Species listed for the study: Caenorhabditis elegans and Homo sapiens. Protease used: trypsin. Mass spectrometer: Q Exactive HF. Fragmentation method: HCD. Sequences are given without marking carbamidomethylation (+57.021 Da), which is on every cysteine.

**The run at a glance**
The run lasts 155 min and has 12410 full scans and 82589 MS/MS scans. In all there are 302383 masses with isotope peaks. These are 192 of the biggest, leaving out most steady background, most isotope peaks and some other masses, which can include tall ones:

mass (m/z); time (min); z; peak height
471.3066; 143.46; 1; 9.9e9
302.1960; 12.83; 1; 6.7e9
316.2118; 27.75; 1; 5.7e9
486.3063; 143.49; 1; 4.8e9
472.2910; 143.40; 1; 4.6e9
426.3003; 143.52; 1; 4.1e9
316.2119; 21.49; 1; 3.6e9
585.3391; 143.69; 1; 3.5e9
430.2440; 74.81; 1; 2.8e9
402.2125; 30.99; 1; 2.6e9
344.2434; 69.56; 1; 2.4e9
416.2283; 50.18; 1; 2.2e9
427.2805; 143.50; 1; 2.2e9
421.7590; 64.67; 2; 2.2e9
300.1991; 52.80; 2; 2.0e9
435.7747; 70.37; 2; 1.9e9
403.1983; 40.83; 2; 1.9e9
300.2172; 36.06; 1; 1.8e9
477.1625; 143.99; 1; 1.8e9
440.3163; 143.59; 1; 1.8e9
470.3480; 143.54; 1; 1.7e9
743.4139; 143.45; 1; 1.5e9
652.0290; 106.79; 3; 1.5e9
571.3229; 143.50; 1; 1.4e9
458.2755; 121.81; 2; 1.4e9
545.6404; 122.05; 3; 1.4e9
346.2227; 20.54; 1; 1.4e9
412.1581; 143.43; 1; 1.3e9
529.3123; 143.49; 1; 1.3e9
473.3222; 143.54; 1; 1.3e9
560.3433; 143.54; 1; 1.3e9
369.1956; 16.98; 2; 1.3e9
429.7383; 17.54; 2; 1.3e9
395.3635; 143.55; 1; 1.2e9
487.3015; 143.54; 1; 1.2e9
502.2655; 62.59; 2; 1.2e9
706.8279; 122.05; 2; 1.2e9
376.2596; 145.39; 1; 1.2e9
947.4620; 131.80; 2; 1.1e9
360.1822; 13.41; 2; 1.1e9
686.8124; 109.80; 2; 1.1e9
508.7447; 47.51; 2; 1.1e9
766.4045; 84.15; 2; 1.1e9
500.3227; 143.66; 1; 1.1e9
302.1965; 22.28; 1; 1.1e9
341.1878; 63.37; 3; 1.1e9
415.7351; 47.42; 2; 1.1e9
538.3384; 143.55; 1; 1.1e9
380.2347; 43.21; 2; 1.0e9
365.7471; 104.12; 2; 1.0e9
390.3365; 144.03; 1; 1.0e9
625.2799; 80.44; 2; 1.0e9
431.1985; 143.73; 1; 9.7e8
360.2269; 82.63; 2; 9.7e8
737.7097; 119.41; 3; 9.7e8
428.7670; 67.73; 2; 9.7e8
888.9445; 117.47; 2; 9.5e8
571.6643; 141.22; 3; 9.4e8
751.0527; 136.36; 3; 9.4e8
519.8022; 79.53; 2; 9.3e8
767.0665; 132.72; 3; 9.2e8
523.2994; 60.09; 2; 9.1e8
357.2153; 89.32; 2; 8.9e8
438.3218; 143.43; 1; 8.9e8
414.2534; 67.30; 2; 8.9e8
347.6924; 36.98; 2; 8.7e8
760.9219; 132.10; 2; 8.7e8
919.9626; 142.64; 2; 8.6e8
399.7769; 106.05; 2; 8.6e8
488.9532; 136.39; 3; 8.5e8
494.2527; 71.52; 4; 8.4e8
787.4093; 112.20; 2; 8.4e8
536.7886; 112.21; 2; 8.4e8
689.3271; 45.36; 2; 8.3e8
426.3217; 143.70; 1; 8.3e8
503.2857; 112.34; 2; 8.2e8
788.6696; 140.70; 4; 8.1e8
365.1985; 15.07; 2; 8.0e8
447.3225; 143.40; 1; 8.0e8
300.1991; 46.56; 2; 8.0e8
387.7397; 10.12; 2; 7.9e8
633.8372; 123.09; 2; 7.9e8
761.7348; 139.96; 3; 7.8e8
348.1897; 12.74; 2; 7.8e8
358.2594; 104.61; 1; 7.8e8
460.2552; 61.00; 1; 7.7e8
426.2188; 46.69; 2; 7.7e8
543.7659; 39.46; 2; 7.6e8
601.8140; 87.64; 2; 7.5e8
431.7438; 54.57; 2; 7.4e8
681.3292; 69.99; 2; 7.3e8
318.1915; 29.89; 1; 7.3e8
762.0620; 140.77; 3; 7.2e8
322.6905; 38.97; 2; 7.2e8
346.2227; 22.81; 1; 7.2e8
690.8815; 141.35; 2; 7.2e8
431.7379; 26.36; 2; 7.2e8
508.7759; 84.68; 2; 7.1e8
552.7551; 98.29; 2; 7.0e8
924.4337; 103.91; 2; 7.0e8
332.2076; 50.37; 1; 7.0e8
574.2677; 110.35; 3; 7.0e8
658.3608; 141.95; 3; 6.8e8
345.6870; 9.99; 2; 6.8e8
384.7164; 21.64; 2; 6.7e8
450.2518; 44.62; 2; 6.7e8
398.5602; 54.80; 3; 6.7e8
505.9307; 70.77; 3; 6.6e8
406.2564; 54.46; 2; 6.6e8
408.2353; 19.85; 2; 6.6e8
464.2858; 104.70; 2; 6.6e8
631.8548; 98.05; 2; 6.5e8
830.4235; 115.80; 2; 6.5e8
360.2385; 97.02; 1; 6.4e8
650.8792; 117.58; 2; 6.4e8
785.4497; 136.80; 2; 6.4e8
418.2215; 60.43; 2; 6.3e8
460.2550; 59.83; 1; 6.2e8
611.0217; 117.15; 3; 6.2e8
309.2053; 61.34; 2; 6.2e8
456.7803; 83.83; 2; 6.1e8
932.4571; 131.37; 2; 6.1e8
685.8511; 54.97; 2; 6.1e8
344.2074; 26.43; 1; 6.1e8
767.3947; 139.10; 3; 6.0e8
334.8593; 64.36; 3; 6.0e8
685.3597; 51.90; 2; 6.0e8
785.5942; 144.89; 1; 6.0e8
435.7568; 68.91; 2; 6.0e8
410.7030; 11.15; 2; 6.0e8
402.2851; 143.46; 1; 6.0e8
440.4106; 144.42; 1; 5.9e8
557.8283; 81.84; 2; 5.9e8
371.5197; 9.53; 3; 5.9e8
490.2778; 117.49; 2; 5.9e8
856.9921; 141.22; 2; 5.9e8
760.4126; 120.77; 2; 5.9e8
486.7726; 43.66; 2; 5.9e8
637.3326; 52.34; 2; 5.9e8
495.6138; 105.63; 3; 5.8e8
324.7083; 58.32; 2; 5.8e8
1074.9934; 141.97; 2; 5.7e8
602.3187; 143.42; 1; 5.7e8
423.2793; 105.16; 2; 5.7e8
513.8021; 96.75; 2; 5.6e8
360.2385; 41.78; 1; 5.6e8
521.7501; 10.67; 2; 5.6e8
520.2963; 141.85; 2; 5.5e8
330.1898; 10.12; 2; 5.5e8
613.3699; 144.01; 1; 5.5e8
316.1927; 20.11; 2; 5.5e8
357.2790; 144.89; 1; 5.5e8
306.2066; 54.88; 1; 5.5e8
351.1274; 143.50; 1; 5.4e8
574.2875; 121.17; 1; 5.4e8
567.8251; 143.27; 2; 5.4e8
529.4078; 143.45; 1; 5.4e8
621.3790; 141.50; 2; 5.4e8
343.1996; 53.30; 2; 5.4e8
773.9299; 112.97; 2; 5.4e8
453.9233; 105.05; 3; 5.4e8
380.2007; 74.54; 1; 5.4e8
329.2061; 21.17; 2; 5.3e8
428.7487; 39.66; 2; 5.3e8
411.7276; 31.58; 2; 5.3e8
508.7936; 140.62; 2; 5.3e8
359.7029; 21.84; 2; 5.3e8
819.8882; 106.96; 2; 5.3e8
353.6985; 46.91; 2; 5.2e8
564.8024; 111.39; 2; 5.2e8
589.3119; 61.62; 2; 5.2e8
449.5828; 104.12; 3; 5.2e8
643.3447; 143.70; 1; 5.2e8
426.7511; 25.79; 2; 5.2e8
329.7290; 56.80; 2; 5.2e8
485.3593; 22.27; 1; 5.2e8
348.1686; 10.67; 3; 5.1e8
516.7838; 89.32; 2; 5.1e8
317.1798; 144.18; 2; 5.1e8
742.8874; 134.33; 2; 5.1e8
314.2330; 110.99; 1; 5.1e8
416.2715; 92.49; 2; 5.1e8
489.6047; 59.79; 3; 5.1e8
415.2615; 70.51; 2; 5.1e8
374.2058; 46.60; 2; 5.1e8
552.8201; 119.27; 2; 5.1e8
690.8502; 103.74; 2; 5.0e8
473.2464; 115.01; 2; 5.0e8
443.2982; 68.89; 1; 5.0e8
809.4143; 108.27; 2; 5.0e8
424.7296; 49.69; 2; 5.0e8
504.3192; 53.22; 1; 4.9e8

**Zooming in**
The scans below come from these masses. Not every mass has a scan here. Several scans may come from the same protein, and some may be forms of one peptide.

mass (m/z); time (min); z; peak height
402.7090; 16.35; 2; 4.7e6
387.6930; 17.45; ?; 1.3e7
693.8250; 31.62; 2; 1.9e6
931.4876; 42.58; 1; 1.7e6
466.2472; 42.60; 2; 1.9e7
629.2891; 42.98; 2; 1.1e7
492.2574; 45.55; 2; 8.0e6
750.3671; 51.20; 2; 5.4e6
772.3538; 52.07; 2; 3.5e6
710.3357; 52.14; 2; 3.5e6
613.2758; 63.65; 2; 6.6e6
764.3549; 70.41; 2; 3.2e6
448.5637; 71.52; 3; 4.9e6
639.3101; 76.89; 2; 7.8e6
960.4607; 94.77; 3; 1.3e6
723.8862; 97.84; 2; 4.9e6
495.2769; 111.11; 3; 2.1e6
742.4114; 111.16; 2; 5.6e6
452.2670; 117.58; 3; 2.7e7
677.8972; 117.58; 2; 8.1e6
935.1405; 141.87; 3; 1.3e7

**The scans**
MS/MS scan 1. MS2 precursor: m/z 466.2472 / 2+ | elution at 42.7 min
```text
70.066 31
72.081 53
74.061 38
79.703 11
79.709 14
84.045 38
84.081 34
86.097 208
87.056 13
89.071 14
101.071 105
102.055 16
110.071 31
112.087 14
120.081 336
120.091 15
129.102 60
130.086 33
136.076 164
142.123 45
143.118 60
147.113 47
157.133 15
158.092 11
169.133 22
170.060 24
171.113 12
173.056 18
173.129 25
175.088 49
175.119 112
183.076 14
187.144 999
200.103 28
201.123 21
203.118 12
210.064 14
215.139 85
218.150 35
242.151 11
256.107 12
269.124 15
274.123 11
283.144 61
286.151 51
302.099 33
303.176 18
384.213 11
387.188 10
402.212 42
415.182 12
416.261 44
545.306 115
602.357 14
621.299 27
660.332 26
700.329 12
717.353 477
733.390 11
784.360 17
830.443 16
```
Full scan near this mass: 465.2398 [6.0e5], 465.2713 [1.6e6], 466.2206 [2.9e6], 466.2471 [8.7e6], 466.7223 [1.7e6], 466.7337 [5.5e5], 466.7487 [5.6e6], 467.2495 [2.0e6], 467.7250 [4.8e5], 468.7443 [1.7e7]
Peak identities:
175.119: y1 +R
303.176: y2 +Q
416.261: y3 +I
545.306: y4 +E
660.332: y5 +D
717.353: y6 +G
830.443: y7 +I
215.139: b2 +TI
387.188: b4 +GD
158.092: y1-NH3
286.151: y2-NH3
700.329: y6-NH3
74.061: a1
187.144: a2
143.118: internal-IG-CO
171.113: internal-IG
173.056: internal-GD
242.151: internal-IQ
302.099: internal-GDE
415.182: internal-IGDE
84.045: imm(E-H2O)
86.097: imm(L/I)
101.071: imm(Q)
102.055: imm(E)
112.087: imm(R-NH3)
Proposed peptide: TIGDEIQR
Match confidence: 0.99
Runners-up: none in contention
Protein: Serine protease K12H4.7 (CELE_F19C7.2, Q19589)

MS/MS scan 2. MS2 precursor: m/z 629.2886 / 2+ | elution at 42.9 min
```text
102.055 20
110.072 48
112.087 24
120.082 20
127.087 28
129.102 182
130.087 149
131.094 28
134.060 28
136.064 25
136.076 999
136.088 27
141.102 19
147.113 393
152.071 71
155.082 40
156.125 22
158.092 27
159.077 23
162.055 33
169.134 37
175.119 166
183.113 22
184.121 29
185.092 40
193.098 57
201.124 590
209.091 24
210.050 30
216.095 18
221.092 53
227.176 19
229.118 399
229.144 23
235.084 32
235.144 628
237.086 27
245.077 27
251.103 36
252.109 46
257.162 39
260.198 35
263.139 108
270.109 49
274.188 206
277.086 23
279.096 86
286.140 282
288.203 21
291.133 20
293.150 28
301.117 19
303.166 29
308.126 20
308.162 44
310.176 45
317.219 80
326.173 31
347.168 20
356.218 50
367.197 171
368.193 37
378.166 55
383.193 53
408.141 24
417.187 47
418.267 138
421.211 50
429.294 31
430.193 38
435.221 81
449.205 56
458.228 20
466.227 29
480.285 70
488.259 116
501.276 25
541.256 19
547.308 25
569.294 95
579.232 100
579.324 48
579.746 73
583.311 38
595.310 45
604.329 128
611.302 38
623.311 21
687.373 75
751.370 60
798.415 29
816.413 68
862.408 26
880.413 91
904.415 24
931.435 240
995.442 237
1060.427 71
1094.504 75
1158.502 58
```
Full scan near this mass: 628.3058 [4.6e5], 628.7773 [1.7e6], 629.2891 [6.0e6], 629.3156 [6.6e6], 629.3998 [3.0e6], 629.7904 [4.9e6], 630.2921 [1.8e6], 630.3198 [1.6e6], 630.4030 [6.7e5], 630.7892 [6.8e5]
Peak identities:
147.113: y1 +K
260.198: y2 +L
317.219: y3 +G
418.267: y4 +T
547.308: y5 +E
604.329: y6 +G
751.370: y7 +M[+15.9949]
880.413: y8 +E
995.442: y9 +D
1158.502: y10 +Y
263.139: b2 +VY
378.166: b3 +D
129.102: y1-H2O
130.087: y1-NH3
687.373: y7-CH4SO
816.413: y8-CH4SO
931.435: y9-CH4SO
1094.504: y10-CH4SO
235.144: a2
408.141: internal-YDE
102.055: imm(E)
136.076: imm(Y)
Proposed peptide: VYDEM[+15.9949]GETGLK
Match confidence: 0.99
Runners-up: none in contention
Protein: J domain-containing protein (dnj-14, E5QCE7)

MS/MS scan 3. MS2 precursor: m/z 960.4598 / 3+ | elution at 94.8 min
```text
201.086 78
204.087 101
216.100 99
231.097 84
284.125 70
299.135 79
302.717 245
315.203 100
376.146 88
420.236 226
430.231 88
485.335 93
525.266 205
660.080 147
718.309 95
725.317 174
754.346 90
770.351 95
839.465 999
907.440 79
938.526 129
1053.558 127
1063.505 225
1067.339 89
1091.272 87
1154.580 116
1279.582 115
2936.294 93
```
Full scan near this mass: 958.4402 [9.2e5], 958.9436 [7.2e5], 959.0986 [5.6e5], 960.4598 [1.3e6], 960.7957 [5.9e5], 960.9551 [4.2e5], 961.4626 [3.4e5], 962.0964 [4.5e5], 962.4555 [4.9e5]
Peak identities:
315.203: y3 +PAK
839.465: y8
420.236: y8(2+)
938.526: y9 +V
1053.558: y10 +D
231.097: b2 +TE
725.317: b6
1063.505: b9 +PLQ
1279.582: b11 +SE
201.086: internal-AE
525.266: internal-PPTTQ
Proposed peptide: TEELHDPLQSESSAAETDVPPTTQPAK selected as M+1
Match confidence: 0.90
Runners-up: none in contention
Protein: PH domain-containing protein (C26B9.1, Q18202)

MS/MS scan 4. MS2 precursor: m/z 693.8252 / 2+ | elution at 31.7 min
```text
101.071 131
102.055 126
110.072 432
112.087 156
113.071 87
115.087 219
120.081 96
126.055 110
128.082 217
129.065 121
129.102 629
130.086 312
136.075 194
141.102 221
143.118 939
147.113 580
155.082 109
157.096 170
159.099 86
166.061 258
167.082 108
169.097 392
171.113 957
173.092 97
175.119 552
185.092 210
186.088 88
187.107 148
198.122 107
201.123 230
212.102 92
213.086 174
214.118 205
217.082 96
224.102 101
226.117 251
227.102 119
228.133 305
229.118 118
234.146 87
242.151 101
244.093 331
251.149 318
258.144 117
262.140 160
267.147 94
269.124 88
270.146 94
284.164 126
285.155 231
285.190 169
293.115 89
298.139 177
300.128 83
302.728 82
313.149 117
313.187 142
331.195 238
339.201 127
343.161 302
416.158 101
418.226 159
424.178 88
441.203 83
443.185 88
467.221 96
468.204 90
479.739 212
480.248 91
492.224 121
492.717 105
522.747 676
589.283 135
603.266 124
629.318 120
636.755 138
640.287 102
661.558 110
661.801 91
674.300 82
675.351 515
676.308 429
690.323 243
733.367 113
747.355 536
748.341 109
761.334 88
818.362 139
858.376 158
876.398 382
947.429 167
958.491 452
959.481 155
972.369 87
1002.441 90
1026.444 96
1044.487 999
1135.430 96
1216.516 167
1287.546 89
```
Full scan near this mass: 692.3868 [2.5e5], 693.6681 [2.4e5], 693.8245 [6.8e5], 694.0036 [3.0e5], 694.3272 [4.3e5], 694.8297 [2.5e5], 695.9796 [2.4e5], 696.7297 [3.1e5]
Peak identities:
147.113: y1 +K
262.140: y2 +D
492.224: y4 +TE
690.323: y6 +PT
747.355: y7 +G
876.398: y8 +E
947.429: y9 +A
1044.487: y10 +P
522.747: y10(2+)
1216.516: y12 +GD
1287.546: y13 +A
171.113: b2 +VA
228.133: b3 +G
343.161: b4 +D
640.287: b7 +PAE
129.102: y1-H2O
130.086: y1-NH3
858.376: y8-H2O
143.118: a2
244.093: internal-AGD
298.139: internal-PAE
102.055: imm(E)
Proposed peptide: VAGDPAEGPTTEDK
Match confidence: 0.99
Runners-up: none in contention
Protein: Serine protease K12H4.7 (CELE_F19C7.2, Q19589)

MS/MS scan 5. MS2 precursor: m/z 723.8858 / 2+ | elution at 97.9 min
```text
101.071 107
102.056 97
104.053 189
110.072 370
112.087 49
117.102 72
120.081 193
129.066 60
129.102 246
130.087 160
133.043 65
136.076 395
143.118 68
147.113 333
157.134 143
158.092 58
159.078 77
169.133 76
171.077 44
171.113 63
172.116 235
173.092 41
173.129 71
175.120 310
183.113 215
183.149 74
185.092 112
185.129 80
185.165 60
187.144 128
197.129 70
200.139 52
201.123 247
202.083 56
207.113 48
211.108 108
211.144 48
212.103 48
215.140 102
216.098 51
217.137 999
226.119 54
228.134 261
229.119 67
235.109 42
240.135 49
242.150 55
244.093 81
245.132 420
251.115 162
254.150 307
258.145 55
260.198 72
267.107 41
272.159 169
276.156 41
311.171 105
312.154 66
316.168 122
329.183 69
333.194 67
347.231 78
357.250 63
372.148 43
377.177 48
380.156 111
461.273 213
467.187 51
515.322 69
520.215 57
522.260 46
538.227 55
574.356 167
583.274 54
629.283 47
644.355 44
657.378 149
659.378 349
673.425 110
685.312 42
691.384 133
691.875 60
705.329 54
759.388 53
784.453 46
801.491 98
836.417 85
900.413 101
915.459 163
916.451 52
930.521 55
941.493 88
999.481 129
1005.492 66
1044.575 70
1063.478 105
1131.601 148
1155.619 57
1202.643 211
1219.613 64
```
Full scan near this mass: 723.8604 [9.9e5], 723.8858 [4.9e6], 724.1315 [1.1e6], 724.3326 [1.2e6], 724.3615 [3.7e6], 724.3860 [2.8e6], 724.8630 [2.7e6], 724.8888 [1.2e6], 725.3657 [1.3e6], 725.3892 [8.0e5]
Peak identities:
147.113: y1 +K
260.198: y2 +L
347.231: y3 +S
461.273: y4 +N
574.356: y5 +I
673.425: y6 +V
801.491: y7 +Q
930.521: y8 +E
1044.575: y9 +N
1131.601: y10 +S
1202.643: y11 +A
245.132: b2 +ML
316.168: b3 +A
129.102: y1-H2O
130.087: y1-NH3
784.453: y7-NH3
217.137: a2
254.150: internal-LAS-H2O
272.159: internal-LAS
101.071: imm(Q)
102.056: imm(E)
104.053: imm(M)
Proposed peptide: MLASNEQVINSLK
Match confidence: 0.99
Runners-up: none in contention
Protein: Isoform a of Allophagy receptor allo-1 (allo-1, Q9U389-2)

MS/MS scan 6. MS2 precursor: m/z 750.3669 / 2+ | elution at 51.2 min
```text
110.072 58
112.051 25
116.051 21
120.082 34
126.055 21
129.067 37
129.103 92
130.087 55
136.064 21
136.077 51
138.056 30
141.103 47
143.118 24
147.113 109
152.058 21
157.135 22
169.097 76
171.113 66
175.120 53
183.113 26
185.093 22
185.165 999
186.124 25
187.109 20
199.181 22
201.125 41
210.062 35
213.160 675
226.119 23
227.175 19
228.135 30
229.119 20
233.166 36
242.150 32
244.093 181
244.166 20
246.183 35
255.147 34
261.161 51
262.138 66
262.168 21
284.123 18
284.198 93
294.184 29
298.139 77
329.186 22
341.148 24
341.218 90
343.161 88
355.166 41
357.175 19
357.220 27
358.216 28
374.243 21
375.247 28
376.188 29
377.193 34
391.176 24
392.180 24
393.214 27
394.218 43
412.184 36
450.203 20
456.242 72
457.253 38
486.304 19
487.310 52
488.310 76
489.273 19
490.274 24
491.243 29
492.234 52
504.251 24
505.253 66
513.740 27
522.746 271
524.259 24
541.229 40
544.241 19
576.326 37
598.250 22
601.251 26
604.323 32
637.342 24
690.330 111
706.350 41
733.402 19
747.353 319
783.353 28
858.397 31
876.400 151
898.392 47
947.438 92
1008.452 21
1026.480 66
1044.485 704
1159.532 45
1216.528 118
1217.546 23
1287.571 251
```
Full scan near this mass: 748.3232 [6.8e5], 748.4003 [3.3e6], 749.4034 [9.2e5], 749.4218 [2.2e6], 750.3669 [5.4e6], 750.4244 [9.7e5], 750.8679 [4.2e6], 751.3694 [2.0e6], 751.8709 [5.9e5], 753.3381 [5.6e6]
Relative to scan 4, the neutral mass is about 113.08 Da heavier. The peaks in common include scan 4's y6, y7, y8, y9, y10, y10(2+), y12 and y13. Moved by the same mass: scan 4's b2 to 284.198 (b3 here), b3 to 341.218 (b4 here), b4 to 456.242 (b5 here).
Peak identities:
147.113: y1 +K
262.138: y2 +D
492.234: y4 +TE
690.330: y6 +PT
747.353: y7 +G
876.400: y8 +E
947.438: y9 +A
1044.485: y10 +P
522.746: y10(2+)
1216.528: y12 +GD
1287.571: y13 +A
213.160: b2 +LV
284.198: b3 +A
341.218: b4 +G
456.242: b5 +D
129.103: y1-H2O
130.087: y1-NH3
1026.480: y10-H2O
513.740: y10-H2O(2+)
185.165: a2
129.067: internal-AG
141.103: internal-PA-CO
143.118: internal-VA-CO
169.097: internal-PA
171.113: internal-VA
228.135: internal-VAG
244.093: internal-AGD
284.123: internal-DPA
298.139: internal-PAE
341.148: internal-AGDP
343.161: internal-VAGD
357.175: internal-GPTT
Proposed peptide: LVAGDPAEGPTTEDK
Match confidence: 0.99
Runners-up: none in contention
Protein: Serine protease K12H4.7 (CELE_F19C7.2, Q19589)

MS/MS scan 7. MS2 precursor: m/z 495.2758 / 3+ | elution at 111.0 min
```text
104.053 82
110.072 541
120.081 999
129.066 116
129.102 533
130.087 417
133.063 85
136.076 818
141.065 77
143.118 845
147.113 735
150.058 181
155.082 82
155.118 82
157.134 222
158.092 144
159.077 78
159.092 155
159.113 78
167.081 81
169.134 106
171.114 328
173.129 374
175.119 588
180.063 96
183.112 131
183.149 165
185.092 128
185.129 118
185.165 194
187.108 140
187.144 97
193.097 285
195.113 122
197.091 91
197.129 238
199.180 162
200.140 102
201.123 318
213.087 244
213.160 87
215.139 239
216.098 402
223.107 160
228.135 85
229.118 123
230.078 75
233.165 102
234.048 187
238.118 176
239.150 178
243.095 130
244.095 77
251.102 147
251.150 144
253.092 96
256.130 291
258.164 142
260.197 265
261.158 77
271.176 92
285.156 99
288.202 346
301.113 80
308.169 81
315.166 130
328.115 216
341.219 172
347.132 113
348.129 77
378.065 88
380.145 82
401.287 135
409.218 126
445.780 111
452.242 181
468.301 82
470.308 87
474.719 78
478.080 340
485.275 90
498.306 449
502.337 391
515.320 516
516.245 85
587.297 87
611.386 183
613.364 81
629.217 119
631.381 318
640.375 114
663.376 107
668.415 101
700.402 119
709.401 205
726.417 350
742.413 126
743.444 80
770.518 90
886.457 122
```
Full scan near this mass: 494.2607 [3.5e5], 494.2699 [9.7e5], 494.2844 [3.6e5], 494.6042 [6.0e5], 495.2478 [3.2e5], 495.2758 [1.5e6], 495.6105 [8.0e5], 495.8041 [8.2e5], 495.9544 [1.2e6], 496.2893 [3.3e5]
Peak identities:
147.113: y1 +K
260.197: y2 +I
515.320: y5 +PSA
258.164: y5(2+)
700.402: y7 +NA
886.457: y9 +AD
171.114: b2 +GL
485.275: b5 +SQV
129.102: y1-H2O
130.087: y1-NH3
201.123: y4-NH3(2+)
143.118: a2
742.413: prec(2+)
Proposed peptide: GLSQVIADNAPSAIK
Match confidence: 0.99
Runners-up: none in contention
Protein: Flap endonuclease 1 (crn-1, Q9N3T2)
Another precursor seems to contribute: VRIELDQETLLR, 3+, precursor 495.62. Ions: y1 175.119, y2 288.202, y3 401.287, b4 498.306, y4 502.337, b5 611.386, y5 631.381, b6 726.417

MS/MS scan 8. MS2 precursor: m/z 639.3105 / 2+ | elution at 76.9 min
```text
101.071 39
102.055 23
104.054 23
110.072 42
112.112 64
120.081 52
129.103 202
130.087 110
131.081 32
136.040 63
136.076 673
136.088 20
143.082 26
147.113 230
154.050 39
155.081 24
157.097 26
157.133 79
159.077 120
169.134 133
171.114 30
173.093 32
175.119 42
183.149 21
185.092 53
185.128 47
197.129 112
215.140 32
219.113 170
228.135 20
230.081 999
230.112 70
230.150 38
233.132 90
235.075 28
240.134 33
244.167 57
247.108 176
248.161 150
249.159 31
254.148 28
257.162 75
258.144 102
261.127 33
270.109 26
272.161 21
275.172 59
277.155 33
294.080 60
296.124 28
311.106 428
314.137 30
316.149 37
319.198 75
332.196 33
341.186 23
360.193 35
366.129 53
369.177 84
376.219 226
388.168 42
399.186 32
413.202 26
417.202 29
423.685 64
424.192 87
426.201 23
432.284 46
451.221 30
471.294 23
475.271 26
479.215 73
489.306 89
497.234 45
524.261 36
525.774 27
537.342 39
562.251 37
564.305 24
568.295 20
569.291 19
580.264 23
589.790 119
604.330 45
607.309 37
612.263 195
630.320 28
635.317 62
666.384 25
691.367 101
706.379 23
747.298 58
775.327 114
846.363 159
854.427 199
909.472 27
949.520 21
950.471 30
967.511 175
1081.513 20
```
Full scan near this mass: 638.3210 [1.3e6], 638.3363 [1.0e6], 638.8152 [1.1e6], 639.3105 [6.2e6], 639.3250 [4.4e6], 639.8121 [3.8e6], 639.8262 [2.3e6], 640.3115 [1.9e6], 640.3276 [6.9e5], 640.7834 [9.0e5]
Peak identities:
147.113: y1 +K
275.172: y2 +Q
376.219: y3 +T
489.306: y4 +I
604.330: y5 +D
691.367: y6 +S
854.427: y7 +Y
967.511: y8 +I
311.106: b2 +YM[+15.9949]
424.192: b3 +I
129.103: y1-H2O
130.087: y1-NH3
257.162: y2-H2O
258.144: y2-NH3
471.294: y4-H2O
247.108: b2-CH4SO
360.193: b3-CH4SO
607.309: prec-CH4SO(2+)
316.149: internal-SDI
366.129: internal-YSD
417.202: internal-SDIT
479.215: internal-IYSD
101.071: imm(Q)
104.054: imm(M)
136.076: imm(Y)
Proposed peptide: YM[+15.9949]IYSDITQK
Match confidence: 0.99
Runners-up: none in contention
Protein: Serine protease K12H4.7 (CELE_F19C7.2, Q19589)

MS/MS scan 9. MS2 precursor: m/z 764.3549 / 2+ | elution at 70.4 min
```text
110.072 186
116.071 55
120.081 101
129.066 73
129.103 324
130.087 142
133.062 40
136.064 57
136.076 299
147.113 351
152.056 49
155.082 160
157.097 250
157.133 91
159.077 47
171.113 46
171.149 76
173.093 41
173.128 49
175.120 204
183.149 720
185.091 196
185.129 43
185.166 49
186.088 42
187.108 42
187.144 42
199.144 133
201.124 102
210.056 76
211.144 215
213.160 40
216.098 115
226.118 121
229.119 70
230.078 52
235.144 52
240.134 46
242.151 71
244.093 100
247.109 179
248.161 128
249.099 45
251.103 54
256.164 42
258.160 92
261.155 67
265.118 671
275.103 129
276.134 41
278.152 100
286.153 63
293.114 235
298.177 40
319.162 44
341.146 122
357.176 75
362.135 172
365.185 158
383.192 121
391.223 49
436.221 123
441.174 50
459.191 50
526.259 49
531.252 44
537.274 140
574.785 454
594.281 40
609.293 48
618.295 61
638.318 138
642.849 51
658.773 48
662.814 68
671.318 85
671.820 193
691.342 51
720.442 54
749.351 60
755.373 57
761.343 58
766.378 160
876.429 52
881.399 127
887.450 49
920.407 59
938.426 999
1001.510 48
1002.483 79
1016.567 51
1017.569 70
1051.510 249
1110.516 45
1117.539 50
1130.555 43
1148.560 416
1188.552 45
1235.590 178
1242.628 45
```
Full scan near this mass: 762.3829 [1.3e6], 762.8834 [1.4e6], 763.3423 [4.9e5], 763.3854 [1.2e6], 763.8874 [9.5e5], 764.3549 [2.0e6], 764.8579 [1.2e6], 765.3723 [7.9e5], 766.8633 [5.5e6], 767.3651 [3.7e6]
Peak identities:
147.113: y1 +K
278.152: y2 +M
365.185: y3 +S
436.221: y4 +A
537.274: y5 +T
638.318: y6 +T
766.378: y7 +Q
881.399: y8 +D
938.426: y9 +G
1051.510: y10 +I
526.259: y10(2+)
1148.560: y11 +P
574.785: y11(2+)
1235.590: y12 +S
618.295: y12(2+)
293.114: b2 +EY
129.103: y1-H2O
130.087: y1-NH3
749.351: y7-NH3
920.407: y9-H2O
1130.555: y11-H2O
609.293: y12-H2O(2+)
275.103: b2-H2O
362.135: b3-H2O
459.191: b4-H2O
265.118: a2
155.082: internal-TA-H2O
157.097: internal-SP-CO
159.077: internal-AS
171.113: internal-IG
173.093: internal-TA
183.149: internal-PI-CO
185.091: internal-SP
211.144: internal-PI
216.098: internal-DQ-CO
244.093: internal-DQ
251.103: internal-YS
298.177: internal-SPI
383.192: internal-PIGD
136.076: imm(Y)
Proposed peptide: EYSPIGDQTTASMK
Match confidence: 0.99
Runners-up: none in contention
Protein: Serine protease K12H4.7 (CELE_F19C7.2, Q19589)

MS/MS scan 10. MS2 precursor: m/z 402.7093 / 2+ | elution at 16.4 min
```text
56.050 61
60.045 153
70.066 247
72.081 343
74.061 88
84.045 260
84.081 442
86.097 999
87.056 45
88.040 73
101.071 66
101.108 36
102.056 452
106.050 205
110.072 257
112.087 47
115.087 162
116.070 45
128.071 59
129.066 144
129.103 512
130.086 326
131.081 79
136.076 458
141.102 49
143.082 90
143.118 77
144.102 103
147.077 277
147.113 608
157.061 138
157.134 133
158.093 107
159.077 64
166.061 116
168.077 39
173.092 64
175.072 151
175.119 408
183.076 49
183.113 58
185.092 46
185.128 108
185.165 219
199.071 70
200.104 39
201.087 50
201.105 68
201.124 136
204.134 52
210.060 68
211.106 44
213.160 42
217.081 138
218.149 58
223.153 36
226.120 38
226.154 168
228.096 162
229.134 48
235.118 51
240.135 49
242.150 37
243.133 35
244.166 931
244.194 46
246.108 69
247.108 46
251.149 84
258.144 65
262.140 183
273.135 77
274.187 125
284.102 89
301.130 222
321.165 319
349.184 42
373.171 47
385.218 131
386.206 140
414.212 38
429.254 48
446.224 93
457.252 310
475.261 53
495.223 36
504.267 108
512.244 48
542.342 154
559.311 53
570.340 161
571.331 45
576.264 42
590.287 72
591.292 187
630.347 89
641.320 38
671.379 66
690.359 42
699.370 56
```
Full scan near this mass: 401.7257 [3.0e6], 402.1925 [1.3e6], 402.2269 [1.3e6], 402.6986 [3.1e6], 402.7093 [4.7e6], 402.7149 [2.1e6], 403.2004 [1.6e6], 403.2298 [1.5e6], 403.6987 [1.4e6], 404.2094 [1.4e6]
Peak identities:
147.113: y1 +K
244.166: y2 +P
559.311: y5 +ISD
630.347: y6 +A
175.072: b2 +SS
246.108: b3 +A
446.224: b5 +IS
129.103: y1-H2O
130.086: y1-NH3
226.154: y2-H2O
699.370: y7-H2O
157.061: b2-H2O
228.096: b3-H2O
60.045: a1
147.077: a2
70.066: imm(P)
84.081: imm(K-NH3)
86.097: imm(L/I)
88.040: imm(D)
101.108: imm(K)
Proposed peptide: SSAISDPK
Match confidence: 0.98
Runners-up: none in contention
Protein: PH domain-containing protein (C26B9.1, Q18202)

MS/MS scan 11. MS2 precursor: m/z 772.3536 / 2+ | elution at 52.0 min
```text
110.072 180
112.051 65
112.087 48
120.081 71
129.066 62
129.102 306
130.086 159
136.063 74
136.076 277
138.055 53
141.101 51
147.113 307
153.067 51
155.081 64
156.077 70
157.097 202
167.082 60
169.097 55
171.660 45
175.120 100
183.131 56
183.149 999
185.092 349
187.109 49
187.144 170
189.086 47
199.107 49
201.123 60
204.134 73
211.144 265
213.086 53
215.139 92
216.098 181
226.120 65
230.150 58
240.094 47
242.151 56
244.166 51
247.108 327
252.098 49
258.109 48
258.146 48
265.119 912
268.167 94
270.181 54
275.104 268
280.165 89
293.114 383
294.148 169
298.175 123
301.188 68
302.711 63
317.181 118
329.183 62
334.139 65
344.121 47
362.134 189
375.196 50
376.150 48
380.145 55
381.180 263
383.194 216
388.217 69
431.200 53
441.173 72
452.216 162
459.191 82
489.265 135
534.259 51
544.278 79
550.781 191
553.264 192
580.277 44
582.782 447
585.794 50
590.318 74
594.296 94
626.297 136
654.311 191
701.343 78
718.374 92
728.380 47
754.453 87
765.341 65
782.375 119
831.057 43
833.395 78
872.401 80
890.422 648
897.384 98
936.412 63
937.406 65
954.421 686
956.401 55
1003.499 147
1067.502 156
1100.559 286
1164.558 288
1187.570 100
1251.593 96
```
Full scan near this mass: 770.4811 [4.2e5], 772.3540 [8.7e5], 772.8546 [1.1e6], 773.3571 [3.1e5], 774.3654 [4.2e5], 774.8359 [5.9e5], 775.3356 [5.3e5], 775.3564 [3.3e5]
Against scan 9, this peptide measures about 16.00 Da heavier. Shared peaks include that scan's b2 and y1. Shifted by that mass: scan 9's y2 to 294.148, y3 to 381.180, y4 to 452.216, y5 to 553.264, y6 to 654.311.
Peak identities:
147.113: y1 +K
294.148: y2 +M[+15.9949]
381.180: y3 +S
452.216: y4 +A
553.264: y5 +T
654.311: y6 +T
782.375: y7 +Q
954.421: y9 +GD
1067.502: y10 +I
534.259: y10(2+)
1164.558: y11 +P
582.782: y11(2+)
1251.593: y12 +S
626.297: y12(2+)
293.114: b2 +EY
380.145: b3 +S
129.102: y1-H2O
130.086: y1-NH3
230.150: y2-CH4SO
317.181: y3-CH4SO
388.217: y4-CH4SO
489.265: y5-CH4SO
590.318: y6-CH4SO
718.374: y7-CH4SO
765.341: y7-NH3
833.395: y8-CH4SO
890.422: y9-CH4SO
936.412: y9-H2O
1003.499: y10-CH4SO
1100.559: y11-CH4SO
550.781: y11-CH4SO(2+)
594.296: y12-CH4SO(2+)
275.104: b2-H2O
362.134: b3-H2O
459.191: b4-H2O
265.119: a2
157.097: internal-SP-CO
167.082: internal-SP-H2O
183.149: internal-PI-CO
185.092: internal-SP
211.144: internal-PI
268.167: internal-PIG
280.165: internal-SPI-H2O
298.175: internal-SPI
383.194: internal-PIGD
136.076: imm(Y)
Proposed peptide: EYSPIGDQTTASM[+15.9949]K
Match confidence: 0.99
Runners-up: none in contention
Protein: Serine protease K12H4.7 (CELE_F19C7.2, Q19589)

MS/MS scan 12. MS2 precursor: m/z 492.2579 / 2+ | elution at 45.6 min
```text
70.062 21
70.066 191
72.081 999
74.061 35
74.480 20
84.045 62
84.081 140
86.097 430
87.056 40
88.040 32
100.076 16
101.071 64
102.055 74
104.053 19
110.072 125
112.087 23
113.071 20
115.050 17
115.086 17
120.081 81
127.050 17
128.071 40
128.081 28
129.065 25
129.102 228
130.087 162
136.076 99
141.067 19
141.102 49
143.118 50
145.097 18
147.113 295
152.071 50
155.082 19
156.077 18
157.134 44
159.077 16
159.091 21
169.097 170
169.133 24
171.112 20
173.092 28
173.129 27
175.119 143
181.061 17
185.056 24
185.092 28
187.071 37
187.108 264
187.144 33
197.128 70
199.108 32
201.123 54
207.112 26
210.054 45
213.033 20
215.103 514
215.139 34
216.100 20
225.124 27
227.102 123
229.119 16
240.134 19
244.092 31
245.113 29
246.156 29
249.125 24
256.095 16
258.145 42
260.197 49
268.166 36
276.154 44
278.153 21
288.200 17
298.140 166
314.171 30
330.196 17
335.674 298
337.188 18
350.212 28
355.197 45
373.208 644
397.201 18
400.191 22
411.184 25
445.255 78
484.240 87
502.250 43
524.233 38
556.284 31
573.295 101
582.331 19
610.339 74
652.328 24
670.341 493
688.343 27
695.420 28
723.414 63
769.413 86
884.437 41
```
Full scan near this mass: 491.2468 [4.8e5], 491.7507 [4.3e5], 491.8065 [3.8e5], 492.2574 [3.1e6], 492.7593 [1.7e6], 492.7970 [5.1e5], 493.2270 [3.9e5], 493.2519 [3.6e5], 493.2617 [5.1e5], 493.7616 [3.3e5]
Peak identities:
147.113: y1 +K
276.154: y2 +E
373.208: y3 +P
502.250: y4 +E
670.341: y6 +PA
335.674: y6(2+)
769.413: y7 +V
884.437: y8 +D
215.103: b2 +VD
314.171: b3 +V
129.102: y1-H2O
130.087: y1-NH3
258.145: y2-H2O
355.197: y3-H2O
484.240: y4-H2O
652.328: y6-H2O
187.108: a2
141.102: internal-PA-CO
169.097: internal-PA
169.133: internal-VP-CO
197.128: internal-VP
199.108: internal-EP-CO
227.102: internal-EP
268.166: internal-VPA
298.140: internal-PAE
524.233: internal-PAEPE
70.066: imm(P)
72.081: imm(V)
84.045: imm(E-H2O)
84.081: imm(K-NH3)
88.040: imm(D)
102.055: imm(E)
Proposed peptide: VDVPAEPEK
Match confidence: 0.99
Runners-up: none in contention
Protein: Moesin/ezrin/radixin homolog 1 (frm-1, G5EEG8)

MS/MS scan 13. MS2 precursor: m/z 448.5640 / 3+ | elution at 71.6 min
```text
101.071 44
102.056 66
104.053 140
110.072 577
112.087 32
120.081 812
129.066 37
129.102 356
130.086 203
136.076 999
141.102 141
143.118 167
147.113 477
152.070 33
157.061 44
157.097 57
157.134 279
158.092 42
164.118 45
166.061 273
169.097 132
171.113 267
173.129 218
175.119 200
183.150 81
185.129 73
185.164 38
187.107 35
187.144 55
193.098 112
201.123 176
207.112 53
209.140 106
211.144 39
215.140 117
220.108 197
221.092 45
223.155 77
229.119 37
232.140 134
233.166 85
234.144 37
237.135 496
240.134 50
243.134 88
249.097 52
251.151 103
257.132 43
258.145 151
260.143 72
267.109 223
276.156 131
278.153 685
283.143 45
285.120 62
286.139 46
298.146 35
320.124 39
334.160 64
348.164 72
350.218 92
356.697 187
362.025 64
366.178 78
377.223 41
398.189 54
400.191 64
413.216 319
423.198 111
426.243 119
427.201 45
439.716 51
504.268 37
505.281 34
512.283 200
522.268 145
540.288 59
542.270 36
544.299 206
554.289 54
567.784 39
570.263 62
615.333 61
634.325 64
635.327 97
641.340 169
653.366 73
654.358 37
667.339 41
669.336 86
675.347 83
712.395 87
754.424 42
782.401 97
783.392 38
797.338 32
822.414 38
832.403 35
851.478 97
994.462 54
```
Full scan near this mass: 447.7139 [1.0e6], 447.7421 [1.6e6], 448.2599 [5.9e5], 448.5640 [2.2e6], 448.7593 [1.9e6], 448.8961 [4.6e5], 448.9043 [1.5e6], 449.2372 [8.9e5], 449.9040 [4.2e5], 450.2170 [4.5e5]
Peak identities:
147.113: y1 +K
276.156: y2 +E
413.216: y3 +H
207.112: y3(2+)
512.283: y4 +V
675.347: y5 +Y
822.414: y6 +F
994.462: y8 +GD
237.135: b2 +VH
350.218: b3 +L
522.268: b5 +GD
669.336: b6 +F
832.403: b7 +Y
129.102: y1-H2O
130.086: y1-NH3
258.145: y2-H2O
209.140: a2
286.139: internal-LGD
320.124: internal-GDF
366.178: internal-VHE
423.198: internal-HLGD
102.056: imm(E)
110.072: imm(H)
120.081: imm(F)
136.076: imm(Y)
Proposed peptide: VHLGDFYVHEK
Match confidence: 0.99
Runners-up: none in contention
Protein: Protein MAK10 homolog (natc-1, O17003)
Another precursor seems to contribute: VGYSSPLTLHDR, 3+, precursor 448.90. Ions: b2 157.097, y1 175.119, y4 540.288, y5 641.340, y6 754.424, y7 851.478

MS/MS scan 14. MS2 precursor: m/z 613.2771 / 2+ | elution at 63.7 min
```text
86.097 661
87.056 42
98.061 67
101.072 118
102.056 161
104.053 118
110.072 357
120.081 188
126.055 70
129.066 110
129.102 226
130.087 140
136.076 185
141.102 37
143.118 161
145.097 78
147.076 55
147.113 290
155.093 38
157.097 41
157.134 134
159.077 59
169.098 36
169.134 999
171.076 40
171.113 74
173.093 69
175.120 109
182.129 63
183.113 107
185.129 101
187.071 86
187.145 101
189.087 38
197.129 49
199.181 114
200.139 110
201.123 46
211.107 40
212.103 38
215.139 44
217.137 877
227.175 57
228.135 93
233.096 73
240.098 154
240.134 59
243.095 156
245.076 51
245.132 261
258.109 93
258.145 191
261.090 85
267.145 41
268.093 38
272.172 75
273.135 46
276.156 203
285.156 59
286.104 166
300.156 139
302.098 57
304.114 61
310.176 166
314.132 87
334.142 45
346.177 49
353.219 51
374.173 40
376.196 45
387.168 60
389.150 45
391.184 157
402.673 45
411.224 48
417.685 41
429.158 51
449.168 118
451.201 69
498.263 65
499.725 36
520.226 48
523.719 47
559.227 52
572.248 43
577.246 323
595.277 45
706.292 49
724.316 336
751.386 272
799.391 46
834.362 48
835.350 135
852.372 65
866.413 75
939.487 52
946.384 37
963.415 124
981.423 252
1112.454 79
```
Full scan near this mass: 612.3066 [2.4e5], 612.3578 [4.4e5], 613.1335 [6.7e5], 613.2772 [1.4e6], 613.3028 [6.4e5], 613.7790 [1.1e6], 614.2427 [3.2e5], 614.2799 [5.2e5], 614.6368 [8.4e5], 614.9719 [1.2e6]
Peak identities:
147.113: y1 +K
276.156: y2 +E
391.184: y3 +D
520.226: y4 +E
577.246: y5 +G
724.316: y6 +F
852.372: y7 +Q
981.423: y8 +E
1112.454: y9 +M
245.132: b2 +LM
374.173: b3 +E
129.102: y1-H2O
130.087: y1-NH3
258.145: y2-H2O
559.227: y5-H2O
706.292: y6-H2O
834.362: y7-H2O
417.685: y7-H2O(2+)
963.415: y8-H2O
217.137: a2
346.177: a3
302.098: internal-GED
334.142: internal-FGE
389.150: internal-MEQ
449.168: internal-FGED
86.097: imm(L/I)
101.072: imm(Q)
102.056: imm(E)
104.053: imm(M)
120.081: imm(F)
Proposed peptide: LMEQFGEDEK
Match confidence: 0.99
Runners-up: none in contention
Protein: J domain-containing protein (dnj-14, E5QCE7)

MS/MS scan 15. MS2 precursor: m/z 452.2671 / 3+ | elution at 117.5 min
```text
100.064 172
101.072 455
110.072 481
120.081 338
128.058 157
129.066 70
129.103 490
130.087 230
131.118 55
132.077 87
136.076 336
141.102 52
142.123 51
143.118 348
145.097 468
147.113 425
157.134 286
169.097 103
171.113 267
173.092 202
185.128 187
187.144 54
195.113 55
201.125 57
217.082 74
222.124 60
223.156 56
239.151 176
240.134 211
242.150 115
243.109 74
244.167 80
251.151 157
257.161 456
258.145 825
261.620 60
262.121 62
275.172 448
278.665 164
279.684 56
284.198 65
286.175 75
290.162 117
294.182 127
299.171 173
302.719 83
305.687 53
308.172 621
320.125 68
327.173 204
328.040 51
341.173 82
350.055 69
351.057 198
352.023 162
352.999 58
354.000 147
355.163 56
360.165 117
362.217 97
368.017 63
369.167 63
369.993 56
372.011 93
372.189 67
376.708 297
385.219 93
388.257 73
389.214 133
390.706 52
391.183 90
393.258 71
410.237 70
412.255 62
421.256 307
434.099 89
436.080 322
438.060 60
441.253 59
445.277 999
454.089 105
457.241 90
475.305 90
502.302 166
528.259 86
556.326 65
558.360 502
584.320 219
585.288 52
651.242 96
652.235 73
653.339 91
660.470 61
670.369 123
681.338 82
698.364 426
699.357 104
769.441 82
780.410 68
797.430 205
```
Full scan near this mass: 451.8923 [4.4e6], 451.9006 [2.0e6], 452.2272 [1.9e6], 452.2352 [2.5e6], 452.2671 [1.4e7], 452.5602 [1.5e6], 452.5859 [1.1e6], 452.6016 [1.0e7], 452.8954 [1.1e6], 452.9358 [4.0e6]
Peak identities:
147.113: y1 +K
275.172: y2 +Q
388.257: y3 +I
445.277: y4 +G
558.360: y5 +L
279.684: y5(2+)
171.113: b2 +GL
308.172: b3 +H
421.256: b4 +L
584.320: b5 +Y
698.364: b6 +N
797.430: b7 +V
129.103: y1-H2O
130.087: y1-NH3
257.161: y2-H2O
258.145: y2-NH3
290.162: b3-H2O
681.338: b6-NH3
341.173: b6-NH3(2+)
780.410: b7-NH3
390.706: b7-NH3(2+)
143.118: a2
393.258: a4
556.326: a5
670.369: a6
769.441: a7
223.156: internal-LH-CO
242.150: internal-IQ
251.151: internal-LH
284.198: internal-LGI
299.171: internal-GIQ
412.255: internal-LGIQ
528.259: internal-HLYN
101.072: imm(Q)
110.072: imm(H)
136.076: imm(Y)
Proposed peptide: GLHLYNVLGIQK
Match confidence: 0.99
Runners-up: none in contention
Protein: J domain-containing protein (dnj-14, E5QCE7)

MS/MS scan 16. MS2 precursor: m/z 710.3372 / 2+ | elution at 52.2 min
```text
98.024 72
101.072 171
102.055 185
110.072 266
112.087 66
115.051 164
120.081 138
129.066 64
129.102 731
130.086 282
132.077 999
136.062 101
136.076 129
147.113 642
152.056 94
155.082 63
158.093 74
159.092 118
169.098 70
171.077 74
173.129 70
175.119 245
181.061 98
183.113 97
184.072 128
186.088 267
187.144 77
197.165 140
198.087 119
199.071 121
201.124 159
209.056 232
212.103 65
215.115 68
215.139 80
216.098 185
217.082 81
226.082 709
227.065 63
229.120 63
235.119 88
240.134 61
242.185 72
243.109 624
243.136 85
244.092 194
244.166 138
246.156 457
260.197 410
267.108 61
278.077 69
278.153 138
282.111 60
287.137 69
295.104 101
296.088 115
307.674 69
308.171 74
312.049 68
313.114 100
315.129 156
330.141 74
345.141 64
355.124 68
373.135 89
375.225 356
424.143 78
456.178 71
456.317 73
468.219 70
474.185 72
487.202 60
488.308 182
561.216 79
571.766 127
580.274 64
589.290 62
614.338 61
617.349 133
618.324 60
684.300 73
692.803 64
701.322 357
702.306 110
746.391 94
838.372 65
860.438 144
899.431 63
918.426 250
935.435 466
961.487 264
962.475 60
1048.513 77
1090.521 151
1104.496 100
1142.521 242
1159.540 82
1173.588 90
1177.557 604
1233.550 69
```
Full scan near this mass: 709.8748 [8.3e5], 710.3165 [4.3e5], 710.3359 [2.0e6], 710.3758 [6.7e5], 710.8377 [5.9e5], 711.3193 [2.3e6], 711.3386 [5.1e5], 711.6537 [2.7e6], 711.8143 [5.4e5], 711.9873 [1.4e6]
Peak identities:
147.113: y1 +K
260.197: y2 +L
375.225: y3 +D
488.308: y4 +I
617.349: y5 +E
746.391: y6 +E
860.438: y7 +N
961.487: y8 +T
1090.521: y9 +E
1177.557: y10 +S
589.290: y10(2+)
243.109: b2 +NQ
330.141: b3 +S
129.102: y1-H2O
130.086: y1-NH3
242.185: y2-H2O
1159.540: y10-H2O
580.274: y10-H2O(2+)
226.082: b2-NH3
313.114: b3-NH3
215.115: a2
701.322: prec-H2O(2+)
345.141: internal-QSE
355.124: internal-NEE-H2O
373.135: internal-NEE
474.185: internal-ETNE
487.202: internal-EEID
101.072: imm(Q)
102.055: imm(E)
Proposed peptide: NQSETNEEIDLK
Match confidence: 0.99
Runners-up: none in contention
Protein: PH domain-containing protein (C26B9.1, Q18202)

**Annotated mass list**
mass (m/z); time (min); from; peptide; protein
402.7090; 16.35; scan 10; SSAISDPK; C26B9.1
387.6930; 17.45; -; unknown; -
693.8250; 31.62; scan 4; VAGDPAEGPTTEDK; Serine protease K12H4.7 (Q19589)
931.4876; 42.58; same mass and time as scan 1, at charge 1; TIGDEIQR; Serine protease K12H4.7 (Q19589)
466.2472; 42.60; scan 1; TIGDEIQR; Serine protease K12H4.7 (Q19589)
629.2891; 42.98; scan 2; VYDEM[+15.9949]GETGLK; dnj-14
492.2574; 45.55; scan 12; VDVPAEPEK; frm-1
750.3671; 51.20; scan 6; LVAGDPAEGPTTEDK; Serine protease K12H4.7 (Q19589)
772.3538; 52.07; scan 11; EYSPIGDQTTASM[+15.9949]K; Serine protease K12H4.7 (Q19589)
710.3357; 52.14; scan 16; NQSETNEEIDLK; C26B9.1
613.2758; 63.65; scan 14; LMEQFGEDEK; dnj-14
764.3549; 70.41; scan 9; EYSPIGDQTTASMK; Serine protease K12H4.7 (Q19589)
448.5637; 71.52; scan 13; VHLGDFYVHEK; natc-1
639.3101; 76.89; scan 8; YM[+15.9949]IYSDITQK; Serine protease K12H4.7 (Q19589)
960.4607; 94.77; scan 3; TEELHDPLQSESSAAETDVPPTTQPAK selected as M+1; C26B9.1
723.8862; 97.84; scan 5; MLASNEQVINSLK; allo-1
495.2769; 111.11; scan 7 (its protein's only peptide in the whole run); GLSQVIADNAPSAIK; crn-1 (rests on one peptide)
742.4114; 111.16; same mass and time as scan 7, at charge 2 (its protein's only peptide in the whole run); GLSQVIADNAPSAIK; crn-1 (rests on one peptide)
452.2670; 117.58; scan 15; GLHLYNVLGIQK; dnj-14
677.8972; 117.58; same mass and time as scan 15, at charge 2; GLHLYNVLGIQK; dnj-14
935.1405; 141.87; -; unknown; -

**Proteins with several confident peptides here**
- Scans 1, 4, 6, 8, 9 and 11: 5 peptides of Serine protease K12H4.7 (CELE_F19C7.2, Q19589). These scans cover residues 32-56, 136-149 and 323-330 of its 540 residues.
- Scans 2, 14 and 15: 3 peptides of J domain-containing protein (dnj-14, E5QCE7). These scans cover residues 36-47 and 99-119 of its 217 residues.
- Scans 3, 10 and 16: 3 peptides of PH domain-containing protein (C26B9.1, Q18202). These scans cover residues 39-77 and 131-138 of its 404 residues.